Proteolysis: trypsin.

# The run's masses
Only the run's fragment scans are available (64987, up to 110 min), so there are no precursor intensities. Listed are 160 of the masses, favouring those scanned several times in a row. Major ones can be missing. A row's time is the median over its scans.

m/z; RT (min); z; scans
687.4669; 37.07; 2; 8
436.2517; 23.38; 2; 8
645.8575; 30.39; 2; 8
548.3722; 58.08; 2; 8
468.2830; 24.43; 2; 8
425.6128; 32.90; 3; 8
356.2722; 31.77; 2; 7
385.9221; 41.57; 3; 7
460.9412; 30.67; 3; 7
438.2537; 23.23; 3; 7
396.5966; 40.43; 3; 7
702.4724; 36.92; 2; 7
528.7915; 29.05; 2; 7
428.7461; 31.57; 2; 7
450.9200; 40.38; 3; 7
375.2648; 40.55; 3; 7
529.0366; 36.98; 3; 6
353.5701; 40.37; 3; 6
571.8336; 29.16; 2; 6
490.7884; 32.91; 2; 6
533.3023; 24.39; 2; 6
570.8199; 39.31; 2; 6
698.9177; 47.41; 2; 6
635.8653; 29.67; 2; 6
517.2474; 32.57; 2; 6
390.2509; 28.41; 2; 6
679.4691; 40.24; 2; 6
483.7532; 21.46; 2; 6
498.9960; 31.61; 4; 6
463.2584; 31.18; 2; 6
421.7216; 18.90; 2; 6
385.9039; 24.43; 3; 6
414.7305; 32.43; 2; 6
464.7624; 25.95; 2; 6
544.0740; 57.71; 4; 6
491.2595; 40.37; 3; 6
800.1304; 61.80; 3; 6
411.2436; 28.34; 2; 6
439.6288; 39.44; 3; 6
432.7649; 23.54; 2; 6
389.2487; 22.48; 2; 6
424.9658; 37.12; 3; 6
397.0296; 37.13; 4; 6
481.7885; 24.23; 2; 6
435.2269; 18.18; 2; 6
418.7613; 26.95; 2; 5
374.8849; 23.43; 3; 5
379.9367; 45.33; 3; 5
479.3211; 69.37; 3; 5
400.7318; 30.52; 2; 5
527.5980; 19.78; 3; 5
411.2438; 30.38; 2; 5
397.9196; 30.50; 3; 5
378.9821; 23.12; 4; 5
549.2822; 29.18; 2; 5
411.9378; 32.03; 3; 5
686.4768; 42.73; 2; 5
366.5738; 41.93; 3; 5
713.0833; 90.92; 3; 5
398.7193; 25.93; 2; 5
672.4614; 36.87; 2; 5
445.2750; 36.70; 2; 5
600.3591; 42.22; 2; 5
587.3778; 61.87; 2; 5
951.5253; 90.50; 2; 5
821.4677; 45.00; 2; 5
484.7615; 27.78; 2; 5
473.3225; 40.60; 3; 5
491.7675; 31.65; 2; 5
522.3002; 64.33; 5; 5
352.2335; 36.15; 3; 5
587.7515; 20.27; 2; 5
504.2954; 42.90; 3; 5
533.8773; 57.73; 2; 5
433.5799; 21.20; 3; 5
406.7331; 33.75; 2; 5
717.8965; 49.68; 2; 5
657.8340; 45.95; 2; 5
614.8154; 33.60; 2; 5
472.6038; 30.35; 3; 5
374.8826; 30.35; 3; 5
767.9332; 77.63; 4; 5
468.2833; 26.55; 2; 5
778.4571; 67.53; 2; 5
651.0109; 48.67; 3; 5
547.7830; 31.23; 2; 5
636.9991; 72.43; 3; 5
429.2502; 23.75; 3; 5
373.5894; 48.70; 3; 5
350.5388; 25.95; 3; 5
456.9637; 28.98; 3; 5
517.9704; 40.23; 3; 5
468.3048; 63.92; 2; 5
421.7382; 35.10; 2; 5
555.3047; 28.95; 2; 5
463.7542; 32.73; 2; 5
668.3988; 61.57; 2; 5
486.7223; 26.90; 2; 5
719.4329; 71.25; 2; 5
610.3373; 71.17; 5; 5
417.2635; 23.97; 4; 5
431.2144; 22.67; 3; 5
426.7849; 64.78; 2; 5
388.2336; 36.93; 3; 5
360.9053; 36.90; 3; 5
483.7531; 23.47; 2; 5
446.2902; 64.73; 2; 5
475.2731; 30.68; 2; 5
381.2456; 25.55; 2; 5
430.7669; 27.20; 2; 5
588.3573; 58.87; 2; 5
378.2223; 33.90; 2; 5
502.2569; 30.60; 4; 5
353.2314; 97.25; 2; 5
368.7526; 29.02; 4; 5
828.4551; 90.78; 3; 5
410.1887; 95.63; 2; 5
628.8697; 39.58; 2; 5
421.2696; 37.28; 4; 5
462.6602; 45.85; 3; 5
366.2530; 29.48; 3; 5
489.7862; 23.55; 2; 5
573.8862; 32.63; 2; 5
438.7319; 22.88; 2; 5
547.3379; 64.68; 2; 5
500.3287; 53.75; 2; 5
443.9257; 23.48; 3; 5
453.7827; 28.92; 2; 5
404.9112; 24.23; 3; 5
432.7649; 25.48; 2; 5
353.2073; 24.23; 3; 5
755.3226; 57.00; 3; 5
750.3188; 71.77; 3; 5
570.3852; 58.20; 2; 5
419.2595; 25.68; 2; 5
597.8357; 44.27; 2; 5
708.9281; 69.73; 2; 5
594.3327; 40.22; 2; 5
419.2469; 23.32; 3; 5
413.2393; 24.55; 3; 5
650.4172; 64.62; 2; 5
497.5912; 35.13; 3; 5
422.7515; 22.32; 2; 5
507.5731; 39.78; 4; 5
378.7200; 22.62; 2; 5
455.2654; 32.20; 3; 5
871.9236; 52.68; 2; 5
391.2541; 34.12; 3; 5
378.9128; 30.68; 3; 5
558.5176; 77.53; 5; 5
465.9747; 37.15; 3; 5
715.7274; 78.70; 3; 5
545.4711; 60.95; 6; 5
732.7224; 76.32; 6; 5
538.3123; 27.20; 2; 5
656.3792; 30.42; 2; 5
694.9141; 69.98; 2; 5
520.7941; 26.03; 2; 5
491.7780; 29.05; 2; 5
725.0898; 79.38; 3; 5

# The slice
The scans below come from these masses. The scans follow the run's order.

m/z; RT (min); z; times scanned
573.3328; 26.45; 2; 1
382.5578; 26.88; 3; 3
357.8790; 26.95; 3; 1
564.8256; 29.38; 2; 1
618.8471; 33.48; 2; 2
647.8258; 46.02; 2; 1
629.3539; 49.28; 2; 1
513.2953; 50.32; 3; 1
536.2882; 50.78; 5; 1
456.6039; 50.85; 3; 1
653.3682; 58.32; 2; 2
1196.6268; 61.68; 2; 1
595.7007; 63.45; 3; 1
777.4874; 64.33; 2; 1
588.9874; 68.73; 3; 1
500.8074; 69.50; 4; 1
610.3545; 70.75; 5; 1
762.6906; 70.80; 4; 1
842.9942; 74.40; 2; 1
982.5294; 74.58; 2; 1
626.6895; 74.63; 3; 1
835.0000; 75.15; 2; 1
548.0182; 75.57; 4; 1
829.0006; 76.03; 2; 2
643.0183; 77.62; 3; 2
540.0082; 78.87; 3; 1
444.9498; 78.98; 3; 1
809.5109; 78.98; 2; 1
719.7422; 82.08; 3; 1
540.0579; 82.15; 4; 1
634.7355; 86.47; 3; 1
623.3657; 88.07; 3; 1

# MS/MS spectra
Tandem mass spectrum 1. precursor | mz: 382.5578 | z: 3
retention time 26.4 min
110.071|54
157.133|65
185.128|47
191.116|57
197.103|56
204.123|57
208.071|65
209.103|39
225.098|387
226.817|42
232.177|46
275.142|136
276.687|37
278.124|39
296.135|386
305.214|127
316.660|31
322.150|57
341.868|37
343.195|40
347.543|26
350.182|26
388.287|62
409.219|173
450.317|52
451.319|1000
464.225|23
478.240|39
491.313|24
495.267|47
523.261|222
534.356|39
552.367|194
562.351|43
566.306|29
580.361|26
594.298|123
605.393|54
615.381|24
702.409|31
Matches:
- SHALNATK(tmtpro) (prob. 99%)
Peaks accounted for:
110.07,H immonium
157.13,internal AL-CO
185.13,internal AL
197.10,a2
209.10,internal HA
225.10,b2
276.69,y2++
278.12,b3-H2O
296.14,b3
305.21,tag ion
409.22,b4
451.32,y1
495.27,a5
523.26,b5
534.36,y2-H2O
552.37,y2
566.31,a6
594.30,b6
605.39,y3-H2O

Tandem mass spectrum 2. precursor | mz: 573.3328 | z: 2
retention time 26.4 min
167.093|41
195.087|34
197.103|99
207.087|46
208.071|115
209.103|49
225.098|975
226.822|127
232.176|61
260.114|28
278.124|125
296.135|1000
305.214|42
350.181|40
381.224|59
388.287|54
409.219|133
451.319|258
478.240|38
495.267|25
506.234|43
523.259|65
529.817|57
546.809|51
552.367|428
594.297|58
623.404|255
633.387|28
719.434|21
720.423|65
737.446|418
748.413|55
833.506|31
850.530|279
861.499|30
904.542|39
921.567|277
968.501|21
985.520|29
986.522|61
Same neutral mass as scan 1, at another charge and at about the same time. The peaks in common include that scan's b2, b3, b4, b5, b6, y1 and y2.
Matches:
- SHALNATK(tmtpro) (prob. 99%)
Peaks accounted for:
197.10,a2
207.09,b2-H2O
209.10,internal HA
225.10,b2
278.12,b3-H2O
296.14,b3
305.21,tag ion
381.22,a4
409.22,b4
451.32,y1
495.27,a5
506.23,b5-NH3
523.26,b5
529.82,y7++
552.37,y2
594.30,b6
623.40,y3
719.43,y4-H2O
720.42,y4-NH3
737.45,y4
833.51,y5-NH3
850.53,y5
904.54,y6-NH3
921.57,y6

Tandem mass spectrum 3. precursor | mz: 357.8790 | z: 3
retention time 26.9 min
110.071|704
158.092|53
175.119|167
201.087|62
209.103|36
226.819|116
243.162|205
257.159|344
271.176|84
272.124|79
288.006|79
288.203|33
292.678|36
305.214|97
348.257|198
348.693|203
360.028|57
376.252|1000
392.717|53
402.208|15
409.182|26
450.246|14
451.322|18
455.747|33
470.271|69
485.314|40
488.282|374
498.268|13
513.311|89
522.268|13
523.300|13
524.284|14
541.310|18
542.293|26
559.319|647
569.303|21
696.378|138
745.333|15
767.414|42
Matches:
- (tmtpro)-AHAEALR (prob. 95%)
Peaks accounted for:
110.07,H immonium
158.09,y1-NH3
175.12,y1
201.09,internal AE
209.10,internal HA
257.16,b2++
271.18,y2-NH3
272.12,internal AEA
288.20,y2
292.68,b3++
305.21,tag ion
348.26,a1
348.69,y6++
376.25,b1
392.72,b5++
409.18,internal HAEA
470.27,y4-H2O
485.31,a2
488.28,y4
513.31,b2
541.31,y5-H2O
542.29,y5-NH3
559.32,y5
696.38,y6

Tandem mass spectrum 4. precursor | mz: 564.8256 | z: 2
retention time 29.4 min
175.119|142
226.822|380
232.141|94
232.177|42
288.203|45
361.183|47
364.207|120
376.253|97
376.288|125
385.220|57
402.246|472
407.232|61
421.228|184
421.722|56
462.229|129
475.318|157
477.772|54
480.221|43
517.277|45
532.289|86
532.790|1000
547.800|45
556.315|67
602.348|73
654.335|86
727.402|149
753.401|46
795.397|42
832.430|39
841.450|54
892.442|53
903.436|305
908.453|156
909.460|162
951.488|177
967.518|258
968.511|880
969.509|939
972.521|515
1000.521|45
Matches:
- (tmtpro)-AVHDNLR (prob. 99%)
Peaks accounted for:
175.12,y1
288.20,y2
364.21,b4++
376.25,b1
385.22,y3-NH3
402.25,y3
421.23,b5++
475.32,b2
477.77,b6++
480.22,internal HDNL
517.28,y4
556.32,parent-NH3++
654.34,y5
727.40,b4
753.40,y6
841.45,b5

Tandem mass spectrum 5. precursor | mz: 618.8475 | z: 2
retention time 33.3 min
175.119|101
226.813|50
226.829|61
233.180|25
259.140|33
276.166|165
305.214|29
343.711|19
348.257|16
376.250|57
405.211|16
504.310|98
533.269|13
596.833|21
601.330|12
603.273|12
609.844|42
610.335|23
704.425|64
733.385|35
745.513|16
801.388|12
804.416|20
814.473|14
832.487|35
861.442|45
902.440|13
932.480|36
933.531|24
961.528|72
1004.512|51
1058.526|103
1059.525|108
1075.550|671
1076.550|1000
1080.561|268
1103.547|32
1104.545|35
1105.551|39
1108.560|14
Matches:
- (tmtpro)-AQLSQETR (prob. 99%)
Peaks accounted for:
175.12,y1
259.14,y2-NH3
276.17,y2
305.21,tag ion
348.26,a1
376.25,b1
405.21,y3
504.31,b2
533.27,y4
603.27,y5-NH3
609.84,parent-H2O++
610.34,parent-NH3++
704.43,b4
733.39,y6
814.47,b5-H2O
832.49,b5
861.44,y7
933.53,a6
961.53,b6

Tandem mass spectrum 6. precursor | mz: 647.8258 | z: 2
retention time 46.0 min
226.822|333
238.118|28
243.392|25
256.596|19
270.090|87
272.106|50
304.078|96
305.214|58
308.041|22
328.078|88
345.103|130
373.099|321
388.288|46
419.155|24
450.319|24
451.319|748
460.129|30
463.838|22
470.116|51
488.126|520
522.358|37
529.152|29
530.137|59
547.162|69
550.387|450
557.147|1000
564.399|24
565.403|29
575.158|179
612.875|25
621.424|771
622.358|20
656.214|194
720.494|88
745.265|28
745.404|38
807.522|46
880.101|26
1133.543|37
Matches: no confident match

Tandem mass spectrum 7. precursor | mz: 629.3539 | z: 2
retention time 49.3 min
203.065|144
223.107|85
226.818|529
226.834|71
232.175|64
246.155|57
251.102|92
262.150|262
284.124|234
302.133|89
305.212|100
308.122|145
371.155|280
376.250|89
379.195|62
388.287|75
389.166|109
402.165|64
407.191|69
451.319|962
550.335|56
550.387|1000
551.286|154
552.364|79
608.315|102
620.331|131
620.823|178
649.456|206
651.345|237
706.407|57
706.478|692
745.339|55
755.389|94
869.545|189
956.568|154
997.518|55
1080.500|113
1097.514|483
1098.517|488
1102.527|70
Matches:
- DSVSYGVVK(tmtpro) (prob. 99%)
Peaks accounted for:
203.07,b2
223.11,internal SY-CO
251.10,internal SY
284.12,b3-H2O
302.13,b3
305.21,tag ion
308.12,internal SYG
371.16,b4-H2O
389.17,b4
407.19,internal VSYG
451.32,y1
550.39,y2
649.46,y3
706.48,y4
869.55,y5
956.57,y6

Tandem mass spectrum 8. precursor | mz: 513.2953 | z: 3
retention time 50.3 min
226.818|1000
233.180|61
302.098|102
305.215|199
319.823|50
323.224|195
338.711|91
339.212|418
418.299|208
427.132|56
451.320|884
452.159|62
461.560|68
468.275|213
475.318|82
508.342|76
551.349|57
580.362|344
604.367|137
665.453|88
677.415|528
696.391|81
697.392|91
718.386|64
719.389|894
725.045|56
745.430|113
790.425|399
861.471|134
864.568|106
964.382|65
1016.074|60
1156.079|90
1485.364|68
Matches:
- (tmtpro)-AETSPAPEK(tmtpro) (prob. 60%)
- other (prob. 40%)
Peaks accounted for:
305.22,tag ion
339.21,y3++
451.32,y1
580.36,y2
677.42,y3
790.43,b5
861.47,b6

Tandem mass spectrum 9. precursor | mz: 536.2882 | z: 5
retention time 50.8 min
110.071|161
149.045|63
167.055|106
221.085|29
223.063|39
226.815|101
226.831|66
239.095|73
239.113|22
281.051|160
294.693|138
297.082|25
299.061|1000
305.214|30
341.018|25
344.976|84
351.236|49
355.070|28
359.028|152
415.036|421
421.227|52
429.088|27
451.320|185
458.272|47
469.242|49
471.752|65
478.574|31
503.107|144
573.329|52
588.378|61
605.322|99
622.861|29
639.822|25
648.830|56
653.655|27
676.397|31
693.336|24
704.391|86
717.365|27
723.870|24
Matches:
- (tmtpro)-EGNVHTPQEHVSIEDLHK(tmtpro) (prob. 99%)
Peaks accounted for:
110.07,H immonium
294.69,y2++
305.21,tag ion
351.24,y3++
421.23,b5++
451.32,y1
471.75,b6++
478.57,b10+++
573.33,y7++
588.38,y2
605.32,b3
622.86,y8++
639.82,b9-H2O++
648.83,b9++
676.40,a4
704.39,b4
717.37,b10++

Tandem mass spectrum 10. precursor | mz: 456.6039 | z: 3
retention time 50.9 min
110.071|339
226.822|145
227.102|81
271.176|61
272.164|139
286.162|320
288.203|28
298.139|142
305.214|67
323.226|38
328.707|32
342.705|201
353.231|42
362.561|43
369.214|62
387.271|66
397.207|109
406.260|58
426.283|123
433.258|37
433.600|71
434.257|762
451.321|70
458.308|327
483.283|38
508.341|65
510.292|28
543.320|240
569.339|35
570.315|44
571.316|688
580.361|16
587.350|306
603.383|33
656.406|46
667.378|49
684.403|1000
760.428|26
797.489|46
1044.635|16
Matches:
- (tmtpro)-EHLPEAVIR (prob. 65%)
- (tmtpro)-EHIPEAVIR (prob. 35%)
These differ only by I and L, which have the same mass.
Fragments explained for the leading candidate:
110.07,H immonium
227.10,internal PE
271.18,y2-NH3
286.16,b2++
288.20,y2
298.14,internal PEA
305.21,tag ion
342.71,b3++
387.27,y3
397.21,internal PEAV
406.26,a1
434.26,b1
458.31,y4
510.29,internal PEAVI
543.32,a2
569.34,y5-H2O
571.32,b2
587.35,y5
656.41,a3
667.38,y6-NH3
684.40,b3
797.49,y7

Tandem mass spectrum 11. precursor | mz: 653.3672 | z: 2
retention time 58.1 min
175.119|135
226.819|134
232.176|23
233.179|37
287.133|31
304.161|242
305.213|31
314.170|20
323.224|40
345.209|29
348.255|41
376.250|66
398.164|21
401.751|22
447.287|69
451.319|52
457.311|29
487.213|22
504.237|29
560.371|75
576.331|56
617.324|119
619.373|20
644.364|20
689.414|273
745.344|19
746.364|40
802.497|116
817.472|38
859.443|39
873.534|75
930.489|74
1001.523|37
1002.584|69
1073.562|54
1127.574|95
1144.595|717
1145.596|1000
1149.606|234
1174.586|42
Matches:
- (tmtpro)-AALELAEQ(deam)R (prob. 99%)
Peaks accounted for:
175.12,y1
287.13,y2-NH3
304.16,y2
305.21,tag ion
314.17,internal ALE
348.26,a1
376.25,b1
447.29,b2
487.21,y4-NH3
504.24,y4
560.37,b3
617.32,y5
644.36,parent-H2O++
689.41,b4
746.36,y6
802.50,b5
859.44,y7
873.53,b6
930.49,y8
1002.58,b7

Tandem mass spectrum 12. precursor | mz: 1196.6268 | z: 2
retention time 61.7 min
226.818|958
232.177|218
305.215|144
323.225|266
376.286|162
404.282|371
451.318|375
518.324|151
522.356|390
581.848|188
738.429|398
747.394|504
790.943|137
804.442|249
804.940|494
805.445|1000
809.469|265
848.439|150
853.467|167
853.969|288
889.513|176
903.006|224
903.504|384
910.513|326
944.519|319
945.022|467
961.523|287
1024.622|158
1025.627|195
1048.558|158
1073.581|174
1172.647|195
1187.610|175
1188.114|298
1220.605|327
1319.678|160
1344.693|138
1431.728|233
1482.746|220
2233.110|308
Matches:
- (tmtpro)-VNNDTLSGDVYTASEAK(tmtpro) (prob. 99%)
Peaks accounted for:
305.22,tag ion
376.29,a1
404.28,b1
451.32,y1
518.32,b2
522.36,y2
738.43,y4
747.39,b4
809.47,y5
848.44,b5
910.51,y6
961.52,b6
1048.56,b7
1073.58,y7
1172.65,y8
1187.61,parent-H2O++
1188.11,parent-NH3++
1220.61,b9
1319.68,b10
1344.69,y10
1431.73,y11
1482.75,b11

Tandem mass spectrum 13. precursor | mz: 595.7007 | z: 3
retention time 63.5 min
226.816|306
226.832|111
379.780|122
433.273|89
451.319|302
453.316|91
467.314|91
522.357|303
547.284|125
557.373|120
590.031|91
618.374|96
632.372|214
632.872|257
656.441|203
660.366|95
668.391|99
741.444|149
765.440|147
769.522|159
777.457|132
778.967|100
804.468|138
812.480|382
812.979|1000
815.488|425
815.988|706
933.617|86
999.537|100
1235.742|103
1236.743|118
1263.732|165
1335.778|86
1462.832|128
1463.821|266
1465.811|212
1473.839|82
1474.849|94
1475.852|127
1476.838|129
Matches:
- (tmtpro)-RIVIFSGGEAK(tmtpro) (prob. 99%)
Peaks accounted for:
451.32,y1
467.31,b5++
522.36,y2
557.37,b2-NH3
590.03,parent-NH3+++
632.37,b9++
632.87,b9++ M+1
656.44,b3-NH3
765.44,y5
769.52,b4-NH3
933.62,b5
999.54,y7
1235.74,a9
1236.74,a9 M+1
1263.73,b9

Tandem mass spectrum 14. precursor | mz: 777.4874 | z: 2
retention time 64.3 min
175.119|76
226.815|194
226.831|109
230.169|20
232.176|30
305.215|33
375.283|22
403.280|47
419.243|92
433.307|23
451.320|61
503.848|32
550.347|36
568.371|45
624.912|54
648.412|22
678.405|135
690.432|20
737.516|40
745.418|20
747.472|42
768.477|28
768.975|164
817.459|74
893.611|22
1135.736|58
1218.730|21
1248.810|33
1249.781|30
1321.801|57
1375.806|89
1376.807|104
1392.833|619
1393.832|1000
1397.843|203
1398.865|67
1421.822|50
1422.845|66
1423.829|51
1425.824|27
Matches:
- (tmtpro)-K(tmtpro)GVIELMR (prob. 98%)
Peaks accounted for:
175.12,y1
305.22,tag ion
419.24,y3
503.85,b4++
568.37,b5++
624.91,b6++
690.43,b7++
737.52,b1
768.48,parent-H2O++
768.98,parent-NH3++
817.46,y7
893.61,b3
1135.74,b5
1248.81,b6

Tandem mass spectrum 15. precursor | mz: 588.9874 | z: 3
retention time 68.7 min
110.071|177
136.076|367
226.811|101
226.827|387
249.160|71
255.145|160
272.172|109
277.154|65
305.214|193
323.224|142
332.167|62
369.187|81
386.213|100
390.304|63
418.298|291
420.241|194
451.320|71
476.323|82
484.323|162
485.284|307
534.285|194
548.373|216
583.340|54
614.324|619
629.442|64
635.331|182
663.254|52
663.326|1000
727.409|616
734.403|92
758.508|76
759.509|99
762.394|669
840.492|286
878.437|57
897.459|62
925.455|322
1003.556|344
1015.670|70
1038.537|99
Matches:
- (tmtpro)-DNEVYLIEVNPR (prob. 99%)
Peaks accounted for:
136.08,Y immonium
249.16,internal YL-CO
255.15,y2-NH3
272.17,y2
277.15,internal YL
305.21,tag ion
369.19,y3-NH3
386.21,y3
420.24,b1
485.28,y4
534.29,b2
614.32,y5
635.33,a3
663.33,b3
727.41,y6
734.40,a4
762.39,b4
840.49,y7
897.46,a5
925.46,b5
1003.56,y8
1038.54,b6

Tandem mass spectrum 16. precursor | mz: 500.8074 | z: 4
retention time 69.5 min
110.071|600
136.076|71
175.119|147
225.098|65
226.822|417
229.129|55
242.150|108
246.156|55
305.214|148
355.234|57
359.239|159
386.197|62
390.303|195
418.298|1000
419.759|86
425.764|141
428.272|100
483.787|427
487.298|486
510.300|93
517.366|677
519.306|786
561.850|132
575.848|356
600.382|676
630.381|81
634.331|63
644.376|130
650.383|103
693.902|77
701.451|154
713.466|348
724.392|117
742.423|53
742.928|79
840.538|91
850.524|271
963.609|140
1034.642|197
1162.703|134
Matches:
- (tmtpro)-LVPSHQAIHLLQIAR (prob. 99%)
Peaks accounted for:
110.07,H immonium
175.12,y1
225.10,internal SH
229.13,y2-NH3
242.15,internal LQ
246.16,y2
305.21,tag ion
355.23,internal LLQ
359.24,y3
390.30,a1
418.30,b1
419.76,b5++
425.76,y7++
483.79,b6++
487.30,y4
510.30,b7-H2O++
517.37,b2
519.31,b7++
575.85,b8++
600.38,y5
634.33,internal PSHQAI
644.38,b9++
650.38,y11++
693.90,y12++
701.45,b4
713.47,y6
742.42,y13++
742.93,y13++ M+1
850.52,y7
963.61,y8
1034.64,y9
1162.70,y10

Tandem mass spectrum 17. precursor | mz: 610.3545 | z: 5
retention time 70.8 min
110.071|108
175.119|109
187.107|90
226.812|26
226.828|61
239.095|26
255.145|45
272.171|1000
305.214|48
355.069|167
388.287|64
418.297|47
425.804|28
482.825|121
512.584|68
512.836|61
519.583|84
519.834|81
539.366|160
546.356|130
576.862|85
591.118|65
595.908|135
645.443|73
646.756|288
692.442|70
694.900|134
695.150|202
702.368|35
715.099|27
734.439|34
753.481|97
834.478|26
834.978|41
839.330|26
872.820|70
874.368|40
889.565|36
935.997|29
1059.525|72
Matches:
- (tmtpro)-K(tmtpro)LNLLVTDK(tmtpro)HVEGWDDPR (prob. 99%)
Peaks accounted for:
110.07,H immonium
175.12,y1
255.15,y2-NH3
272.17,y2
305.21,tag ion
425.80,b2++
482.83,b3++
539.37,b4++
595.91,b5++
645.44,b6++
646.76,b9+++
692.44,b10+++
753.48,b8++
874.37,y7

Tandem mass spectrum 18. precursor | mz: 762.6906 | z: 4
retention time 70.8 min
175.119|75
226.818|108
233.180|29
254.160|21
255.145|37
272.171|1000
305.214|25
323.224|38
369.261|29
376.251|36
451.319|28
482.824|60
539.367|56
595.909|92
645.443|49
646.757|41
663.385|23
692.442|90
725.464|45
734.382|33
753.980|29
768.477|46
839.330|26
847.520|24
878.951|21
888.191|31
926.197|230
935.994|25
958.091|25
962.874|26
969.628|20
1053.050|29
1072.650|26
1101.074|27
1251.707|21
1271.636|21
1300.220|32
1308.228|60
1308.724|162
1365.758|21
The same neutral mass as scan 17, in a different charge state and at about the same time. Shared peaks include that scan's b3++, b4++, b5++, b6++, b9+++, b10+++, y1 and y2.
Matches:
- (tmtpro)-K(tmtpro)LNLLVTDK(tmtpro)HVEGWDDPR (prob. 99%)
Peaks accounted for:
175.12,y1
254.16,y2-H2O
255.15,y2-NH3
272.17,y2
305.21,tag ion
369.26,b1++
482.82,b3++
539.37,b4++
595.91,b5++
645.44,b6++
646.76,b9+++
692.44,b10+++
725.46,b11+++
768.48,b12+++
926.20,b16+++
969.63,b9++

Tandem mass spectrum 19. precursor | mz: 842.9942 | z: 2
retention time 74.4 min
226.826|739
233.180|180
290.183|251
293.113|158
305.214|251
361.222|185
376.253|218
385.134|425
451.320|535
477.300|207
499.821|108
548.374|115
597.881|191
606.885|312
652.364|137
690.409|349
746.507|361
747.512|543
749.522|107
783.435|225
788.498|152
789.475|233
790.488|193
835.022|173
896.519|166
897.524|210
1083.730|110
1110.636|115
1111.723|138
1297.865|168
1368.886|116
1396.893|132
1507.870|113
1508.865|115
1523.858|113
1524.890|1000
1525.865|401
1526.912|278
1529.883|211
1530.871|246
Matches:
- (tmtpro)-ATVNVLNW(diox)K(tmtpro) (prob. 90%)
Peaks accounted for:
305.21,tag ion
376.25,b1
451.32,y1
477.30,b2
548.37,a3
652.36,y2-NH3
690.41,b4
783.44,y3
789.48,b5
896.52,y4

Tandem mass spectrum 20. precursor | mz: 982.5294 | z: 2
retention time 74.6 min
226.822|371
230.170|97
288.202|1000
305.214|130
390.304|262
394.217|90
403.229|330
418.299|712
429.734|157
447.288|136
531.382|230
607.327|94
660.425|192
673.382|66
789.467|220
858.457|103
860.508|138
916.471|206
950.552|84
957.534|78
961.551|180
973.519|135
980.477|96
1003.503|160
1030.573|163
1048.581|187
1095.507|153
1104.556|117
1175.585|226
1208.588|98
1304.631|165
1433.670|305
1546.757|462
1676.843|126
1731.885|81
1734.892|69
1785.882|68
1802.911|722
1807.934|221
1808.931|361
Matches:
- (tmtpro)-IIEEATSPSLTDDLR (prob. 99%)
Peaks accounted for:
288.20,y2
305.21,tag ion
390.30,a1
403.23,y3
418.30,b1
531.38,b2
660.43,b3
789.47,b4
860.51,b5
916.47,y8
961.55,b6
973.52,parent-H2O++
1003.50,y9
1030.57,b7-H2O
1048.58,b7
1104.56,y10
1175.59,y11
1304.63,y12
1433.67,y13
1546.76,y14
1676.84,b13

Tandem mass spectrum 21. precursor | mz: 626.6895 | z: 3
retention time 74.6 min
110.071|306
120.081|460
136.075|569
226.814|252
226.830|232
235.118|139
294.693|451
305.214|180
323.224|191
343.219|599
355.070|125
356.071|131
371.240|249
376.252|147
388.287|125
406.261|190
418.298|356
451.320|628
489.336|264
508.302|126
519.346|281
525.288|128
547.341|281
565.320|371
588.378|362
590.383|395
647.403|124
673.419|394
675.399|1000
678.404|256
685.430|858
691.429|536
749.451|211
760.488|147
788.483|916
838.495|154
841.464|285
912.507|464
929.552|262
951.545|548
Matches:
- (tmtpro)-TIATFQAYLGHPVR (prob. 99%)
Peaks accounted for:
110.07,H immonium
120.08,F immonium
136.08,Y immonium
305.21,tag ion
371.24,y3
406.26,b1
508.30,y4
519.35,b2
565.32,y5
590.38,b3
673.42,b4-H2O
678.40,y6
691.43,b4
838.50,b5
841.46,y7
912.51,y8
Probably mixed in: (tmtpro)-IEQLYPFPHK(tmtpro), 3+, precursor 627.37. Ions: y1 451.32, b2 547.34, y2 588.38, b3 675.40, y3 685.43, b4 788.48, y5 929.55, b5 951.55

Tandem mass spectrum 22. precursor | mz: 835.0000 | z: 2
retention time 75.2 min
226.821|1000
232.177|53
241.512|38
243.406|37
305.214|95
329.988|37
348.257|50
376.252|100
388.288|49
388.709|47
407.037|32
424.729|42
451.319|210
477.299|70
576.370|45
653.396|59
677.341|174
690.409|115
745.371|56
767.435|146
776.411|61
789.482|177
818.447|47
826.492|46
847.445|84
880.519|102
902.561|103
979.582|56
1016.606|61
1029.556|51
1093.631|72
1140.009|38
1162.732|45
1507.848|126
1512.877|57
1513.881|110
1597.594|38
Relative to scan 19, the neutral mass is about 15.99 Da lighter. Recurring here: scan 19's b1, b2, b4, b5 and y1. Shifted by that mass: that scan's y3 to 767.44, y4 to 880.52.
Matches:
- (tmtpro)-ATVNVLNW(ox)K(tmtpro) (prob. 90%)
Peaks accounted for:
305.21,tag ion
348.26,a1
376.25,b1
451.32,y1
477.30,b2
576.37,b3
653.40,y2
690.41,b4
767.44,y3
789.48,b5
826.49,parent-NH3++
880.52,y4
902.56,b6
979.58,y5
1016.61,b7
1093.63,y6

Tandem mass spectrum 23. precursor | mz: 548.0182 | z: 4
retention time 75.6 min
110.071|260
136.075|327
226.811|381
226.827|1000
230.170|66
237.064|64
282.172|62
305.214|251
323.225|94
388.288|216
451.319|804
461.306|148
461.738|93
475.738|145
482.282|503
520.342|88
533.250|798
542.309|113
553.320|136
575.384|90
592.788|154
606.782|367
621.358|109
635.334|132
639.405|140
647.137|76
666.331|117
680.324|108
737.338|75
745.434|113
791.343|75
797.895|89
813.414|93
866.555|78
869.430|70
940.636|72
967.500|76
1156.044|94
Matches:
- (tmtpro)-Q(-nh3)SYFHDFFNYAGIHR (prob. 70%)
- other (prob. 30%)
Peaks accounted for:
110.07,H immonium
136.08,Y immonium
305.21,tag ion
475.74,b5++
482.28,y4
533.25,b6++
553.32,y5
606.78,b7++
666.33,b3
680.32,b8++
737.34,b9++
813.41,b4

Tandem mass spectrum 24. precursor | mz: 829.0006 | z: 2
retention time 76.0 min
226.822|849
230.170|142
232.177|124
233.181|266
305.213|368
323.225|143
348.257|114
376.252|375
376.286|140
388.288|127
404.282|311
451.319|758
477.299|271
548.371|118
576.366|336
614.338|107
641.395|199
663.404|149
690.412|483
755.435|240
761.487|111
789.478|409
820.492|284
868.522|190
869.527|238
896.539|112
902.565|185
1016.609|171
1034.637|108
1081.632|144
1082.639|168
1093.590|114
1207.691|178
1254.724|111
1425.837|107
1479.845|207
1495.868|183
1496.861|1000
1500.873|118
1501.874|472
Relative to scan 22, this peptide measures about 12.00 Da lighter. The peaks in common include scan 22's b1, b2, b3, b4, b5, b6, b7 and y1. Moved by the same mass: that scan's y2 to 641.40, y3 to 755.44, y4 to 868.52, y6 to 1081.63.
Matches:
- (tmtpro)-ATVNVLNW(kyn)K(tmtpro) (prob. 90%)
Peaks accounted for:
305.21,tag ion
348.26,a1
376.25,b1
451.32,y1
477.30,b2
548.37,a3
576.37,b3
641.40,y2
690.41,b4
755.44,y3
761.49,a5
789.48,b5
820.49,parent-NH3++
868.52,y4
902.57,b6
1016.61,b7
1081.63,y6
1082.64,y6 M+1

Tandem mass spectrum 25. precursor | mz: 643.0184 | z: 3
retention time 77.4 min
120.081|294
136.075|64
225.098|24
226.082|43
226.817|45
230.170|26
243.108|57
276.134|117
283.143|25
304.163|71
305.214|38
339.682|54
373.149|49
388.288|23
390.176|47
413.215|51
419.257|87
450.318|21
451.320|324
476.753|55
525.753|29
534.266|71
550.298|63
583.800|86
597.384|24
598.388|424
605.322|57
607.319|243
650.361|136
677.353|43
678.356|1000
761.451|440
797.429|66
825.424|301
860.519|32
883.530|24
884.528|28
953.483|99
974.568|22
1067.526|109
Matches:
- (tmtpro)-NMGAFQNVYFK(tmtpro) (prob. 99%)
Peaks accounted for:
120.08,F immonium
136.08,Y immonium
243.11,internal QN
276.13,internal FQ
305.21,tag ion
390.18,internal FQN
419.26,b1
451.32,y1
550.30,b2
598.39,y2
607.32,b3
650.36,a4
678.36,b4
761.45,y3
797.43,a5
825.42,b5
860.52,y4
953.48,b6
974.57,y5
1067.53,b7

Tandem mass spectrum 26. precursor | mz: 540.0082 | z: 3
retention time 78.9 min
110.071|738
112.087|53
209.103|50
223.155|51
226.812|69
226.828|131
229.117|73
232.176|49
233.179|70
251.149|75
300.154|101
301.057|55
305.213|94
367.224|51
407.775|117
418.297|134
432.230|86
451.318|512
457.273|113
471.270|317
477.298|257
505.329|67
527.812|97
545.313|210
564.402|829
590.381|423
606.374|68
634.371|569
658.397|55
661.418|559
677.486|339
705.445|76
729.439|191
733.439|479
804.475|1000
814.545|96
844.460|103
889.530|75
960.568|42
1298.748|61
Matches:
- (tmtpro)-LSEVAHLLK(tmtpro) (prob. 99%)
Peaks accounted for:
110.07,H immonium
209.10,internal AH
223.16,internal HL-CO
229.12,internal EV
251.15,internal HL
300.15,internal EVA
305.21,tag ion
407.78,y4++
418.30,b1
451.32,y1
471.27,b6++
505.33,b2
527.81,b7++
564.40,y2
606.37,a3
634.37,b3
677.49,y3
705.45,a4
733.44,b4
804.48,b5
814.55,y4

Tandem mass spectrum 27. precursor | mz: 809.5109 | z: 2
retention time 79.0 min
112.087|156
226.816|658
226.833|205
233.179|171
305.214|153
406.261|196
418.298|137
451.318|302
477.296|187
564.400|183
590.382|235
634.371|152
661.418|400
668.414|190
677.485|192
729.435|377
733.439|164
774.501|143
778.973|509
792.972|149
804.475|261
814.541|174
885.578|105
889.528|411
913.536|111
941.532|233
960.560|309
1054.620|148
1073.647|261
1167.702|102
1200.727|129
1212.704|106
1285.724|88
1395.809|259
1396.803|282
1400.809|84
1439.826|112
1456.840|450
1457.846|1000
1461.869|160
Same neutral mass as scan 26, at another charge and at about the same time. Recurring here: that scan's b1, b3, b4, b5, y1, y2, y3 and y4.
Matches:
- (tmtpro)-LSEVAHLLK(tmtpro) (prob. 99%)
Peaks accounted for:
305.21,tag ion
418.30,b1
451.32,y1
564.40,y2
634.37,b3
677.49,y3
733.44,b4
804.48,b5
814.54,y4
885.58,y5
913.54,a6
941.53,b6
1054.62,b7
1167.70,b8
1200.73,y8

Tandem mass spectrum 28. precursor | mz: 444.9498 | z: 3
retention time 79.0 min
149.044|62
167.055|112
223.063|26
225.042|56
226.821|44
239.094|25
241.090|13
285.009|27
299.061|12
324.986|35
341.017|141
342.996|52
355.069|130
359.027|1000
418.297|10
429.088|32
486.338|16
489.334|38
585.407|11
Matches:
- (tmtpro)-LAMQVVVLR (prob. 90%)
Peaks accounted for:
418.30,b1
486.34,y4
489.33,b2
585.41,y5

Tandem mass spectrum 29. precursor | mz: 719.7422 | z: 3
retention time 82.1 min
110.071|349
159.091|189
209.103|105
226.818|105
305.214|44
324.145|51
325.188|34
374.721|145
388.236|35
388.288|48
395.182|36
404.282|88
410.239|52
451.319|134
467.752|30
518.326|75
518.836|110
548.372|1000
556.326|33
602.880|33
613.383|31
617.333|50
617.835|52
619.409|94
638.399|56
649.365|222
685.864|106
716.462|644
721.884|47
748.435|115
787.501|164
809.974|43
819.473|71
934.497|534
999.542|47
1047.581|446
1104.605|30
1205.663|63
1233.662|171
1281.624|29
Matches:
- (tmtpro)-VNMVADLWHAPAPK(tmtpro) (prob. 99%)
Peaks accounted for:
110.07,H immonium
159.09,W immonium
209.10,internal HA
305.21,tag ion
324.15,internal WH
395.18,internal WHA
404.28,b1
451.32,y1
518.33,b2
548.37,y2
619.41,y3
649.37,b3
685.86,b9++
716.46,y4
748.44,b4
787.50,y5
819.47,b5
934.50,b6
1047.58,b7
1205.66,a8
1233.66,b8

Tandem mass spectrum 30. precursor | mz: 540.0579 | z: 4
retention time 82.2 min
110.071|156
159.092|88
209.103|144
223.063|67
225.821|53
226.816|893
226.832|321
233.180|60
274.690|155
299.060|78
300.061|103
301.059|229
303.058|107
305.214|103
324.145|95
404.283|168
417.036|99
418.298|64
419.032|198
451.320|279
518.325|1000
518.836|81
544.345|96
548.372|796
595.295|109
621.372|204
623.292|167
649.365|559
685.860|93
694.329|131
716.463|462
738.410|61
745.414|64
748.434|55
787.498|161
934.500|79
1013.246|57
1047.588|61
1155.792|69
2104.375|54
The same neutral mass as scan 29, in a different charge state and at about the same time. Shared peaks include that scan's b4, b6, b7, b9++, y1, y2, y4 and y5.
Matches:
- (tmtpro)-VNMVADLWHAPAPK(tmtpro) (prob. 99%)
Peaks accounted for:
110.07,H immonium
159.09,W immonium
209.10,internal HA
274.69,y2++
305.21,tag ion
324.15,internal WH
404.28,b1
451.32,y1
518.33,b2
548.37,y2
621.37,a3
649.37,b3
685.86,b9++
716.46,y4
748.43,b4
787.50,y5
934.50,b6
1047.59,b7

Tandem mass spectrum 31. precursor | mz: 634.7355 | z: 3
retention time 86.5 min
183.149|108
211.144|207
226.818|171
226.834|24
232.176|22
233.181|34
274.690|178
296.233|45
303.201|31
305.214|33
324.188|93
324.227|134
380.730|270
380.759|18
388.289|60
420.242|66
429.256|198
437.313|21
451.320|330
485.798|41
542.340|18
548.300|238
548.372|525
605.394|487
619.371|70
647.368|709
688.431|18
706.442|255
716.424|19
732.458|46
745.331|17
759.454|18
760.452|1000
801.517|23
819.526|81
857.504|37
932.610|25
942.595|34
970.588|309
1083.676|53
Matches:
- (tmtpro)-DQVLPLILTGPK(tmtpro) (prob. 99%)
Peaks accounted for:
183.15,internal LP-CO
211.14,internal LP
274.69,y2++
303.20,y3++
305.21,tag ion
324.23,internal LPL
420.24,b1
437.31,internal LPLI
451.32,y1
548.30,b2
548.37,y2
605.39,y3
619.37,a3
647.37,b3
688.43,y4-H2O
706.44,y4
732.46,a4
760.45,b4
801.52,y5-H2O
819.53,y5
857.50,b5
932.61,y6
942.60,a6
970.59,b6
1083.68,b7

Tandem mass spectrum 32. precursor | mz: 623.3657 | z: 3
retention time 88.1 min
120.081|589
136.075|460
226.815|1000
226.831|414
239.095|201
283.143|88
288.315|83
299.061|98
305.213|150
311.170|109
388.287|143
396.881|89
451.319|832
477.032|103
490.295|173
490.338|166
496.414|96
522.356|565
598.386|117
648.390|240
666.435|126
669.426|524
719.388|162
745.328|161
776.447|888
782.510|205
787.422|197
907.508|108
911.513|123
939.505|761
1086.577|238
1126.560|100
Matches:
- (tmtpro)-TLEAGYFLFAK(tmtpro) (prob. 98%)
Peaks accounted for:
120.08,F immonium
136.08,Y immonium
305.21,tag ion
451.32,y1
522.36,y2
648.39,b3
669.43,y3
776.45,b5
782.51,y4
911.51,a6
939.51,b6
1086.58,b7

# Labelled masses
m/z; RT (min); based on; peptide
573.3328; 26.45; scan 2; SHALNATK(tmtpro)
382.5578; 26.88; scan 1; SHALNATK(tmtpro)
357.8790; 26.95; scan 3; (tmtpro)-AHAEALR
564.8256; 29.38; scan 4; (tmtpro)-AVHDNLR
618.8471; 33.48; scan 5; (tmtpro)-AQLSQETR
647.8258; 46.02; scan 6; unlabelled
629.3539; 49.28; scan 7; DSVSYGVVK(tmtpro)
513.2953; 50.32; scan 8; (tmtpro)-AETSPAPEK(tmtpro) (uncertain)
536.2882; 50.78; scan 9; (tmtpro)-EGNVHTPQEHVSIEDLHK(tmtpro)
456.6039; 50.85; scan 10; (tmtpro)-EHLPEAVIR (I or L uncertain)
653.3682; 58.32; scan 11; (tmtpro)-AALELAEQ(deam)R
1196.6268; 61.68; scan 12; (tmtpro)-VNNDTLSGDVYTASEAK(tmtpro)
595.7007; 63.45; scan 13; (tmtpro)-RIVIFSGGEAK(tmtpro)
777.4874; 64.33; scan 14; (tmtpro)-K(tmtpro)GVIELMR
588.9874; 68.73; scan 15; (tmtpro)-DNEVYLIEVNPR
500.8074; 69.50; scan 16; (tmtpro)-LVPSHQAIHLLQIAR
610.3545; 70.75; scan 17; (tmtpro)-K(tmtpro)LNLLVTDK(tmtpro)HVEGWDDPR
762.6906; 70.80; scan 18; (tmtpro)-K(tmtpro)LNLLVTDK(tmtpro)HVEGWDDPR
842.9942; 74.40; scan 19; (tmtpro)-ATVNVLNW(diox)K(tmtpro)
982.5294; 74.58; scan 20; (tmtpro)-IIEEATSPSLTDDLR
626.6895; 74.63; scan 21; (tmtpro)-TIATFQAYLGHPVR
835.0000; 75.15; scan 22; (tmtpro)-ATVNVLNW(ox)K(tmtpro)
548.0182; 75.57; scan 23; (tmtpro)-Q(-nh3)SYFHDFFNYAGIHR (uncertain)
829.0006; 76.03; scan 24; (tmtpro)-ATVNVLNW(kyn)K(tmtpro)
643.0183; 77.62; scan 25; (tmtpro)-NMGAFQNVYFK(tmtpro)
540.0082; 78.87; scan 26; (tmtpro)-LSEVAHLLK(tmtpro)
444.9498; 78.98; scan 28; (tmtpro)-LAMQVVVLR
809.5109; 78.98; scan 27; (tmtpro)-LSEVAHLLK(tmtpro)
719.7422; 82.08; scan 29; (tmtpro)-VNMVADLWHAPAPK(tmtpro)
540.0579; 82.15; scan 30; (tmtpro)-VNMVADLWHAPAPK(tmtpro)
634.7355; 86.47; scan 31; (tmtpro)-DQVLPLILTGPK(tmtpro)
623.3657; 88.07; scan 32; (tmtpro)-TLEAGYFLFAK(tmtpro)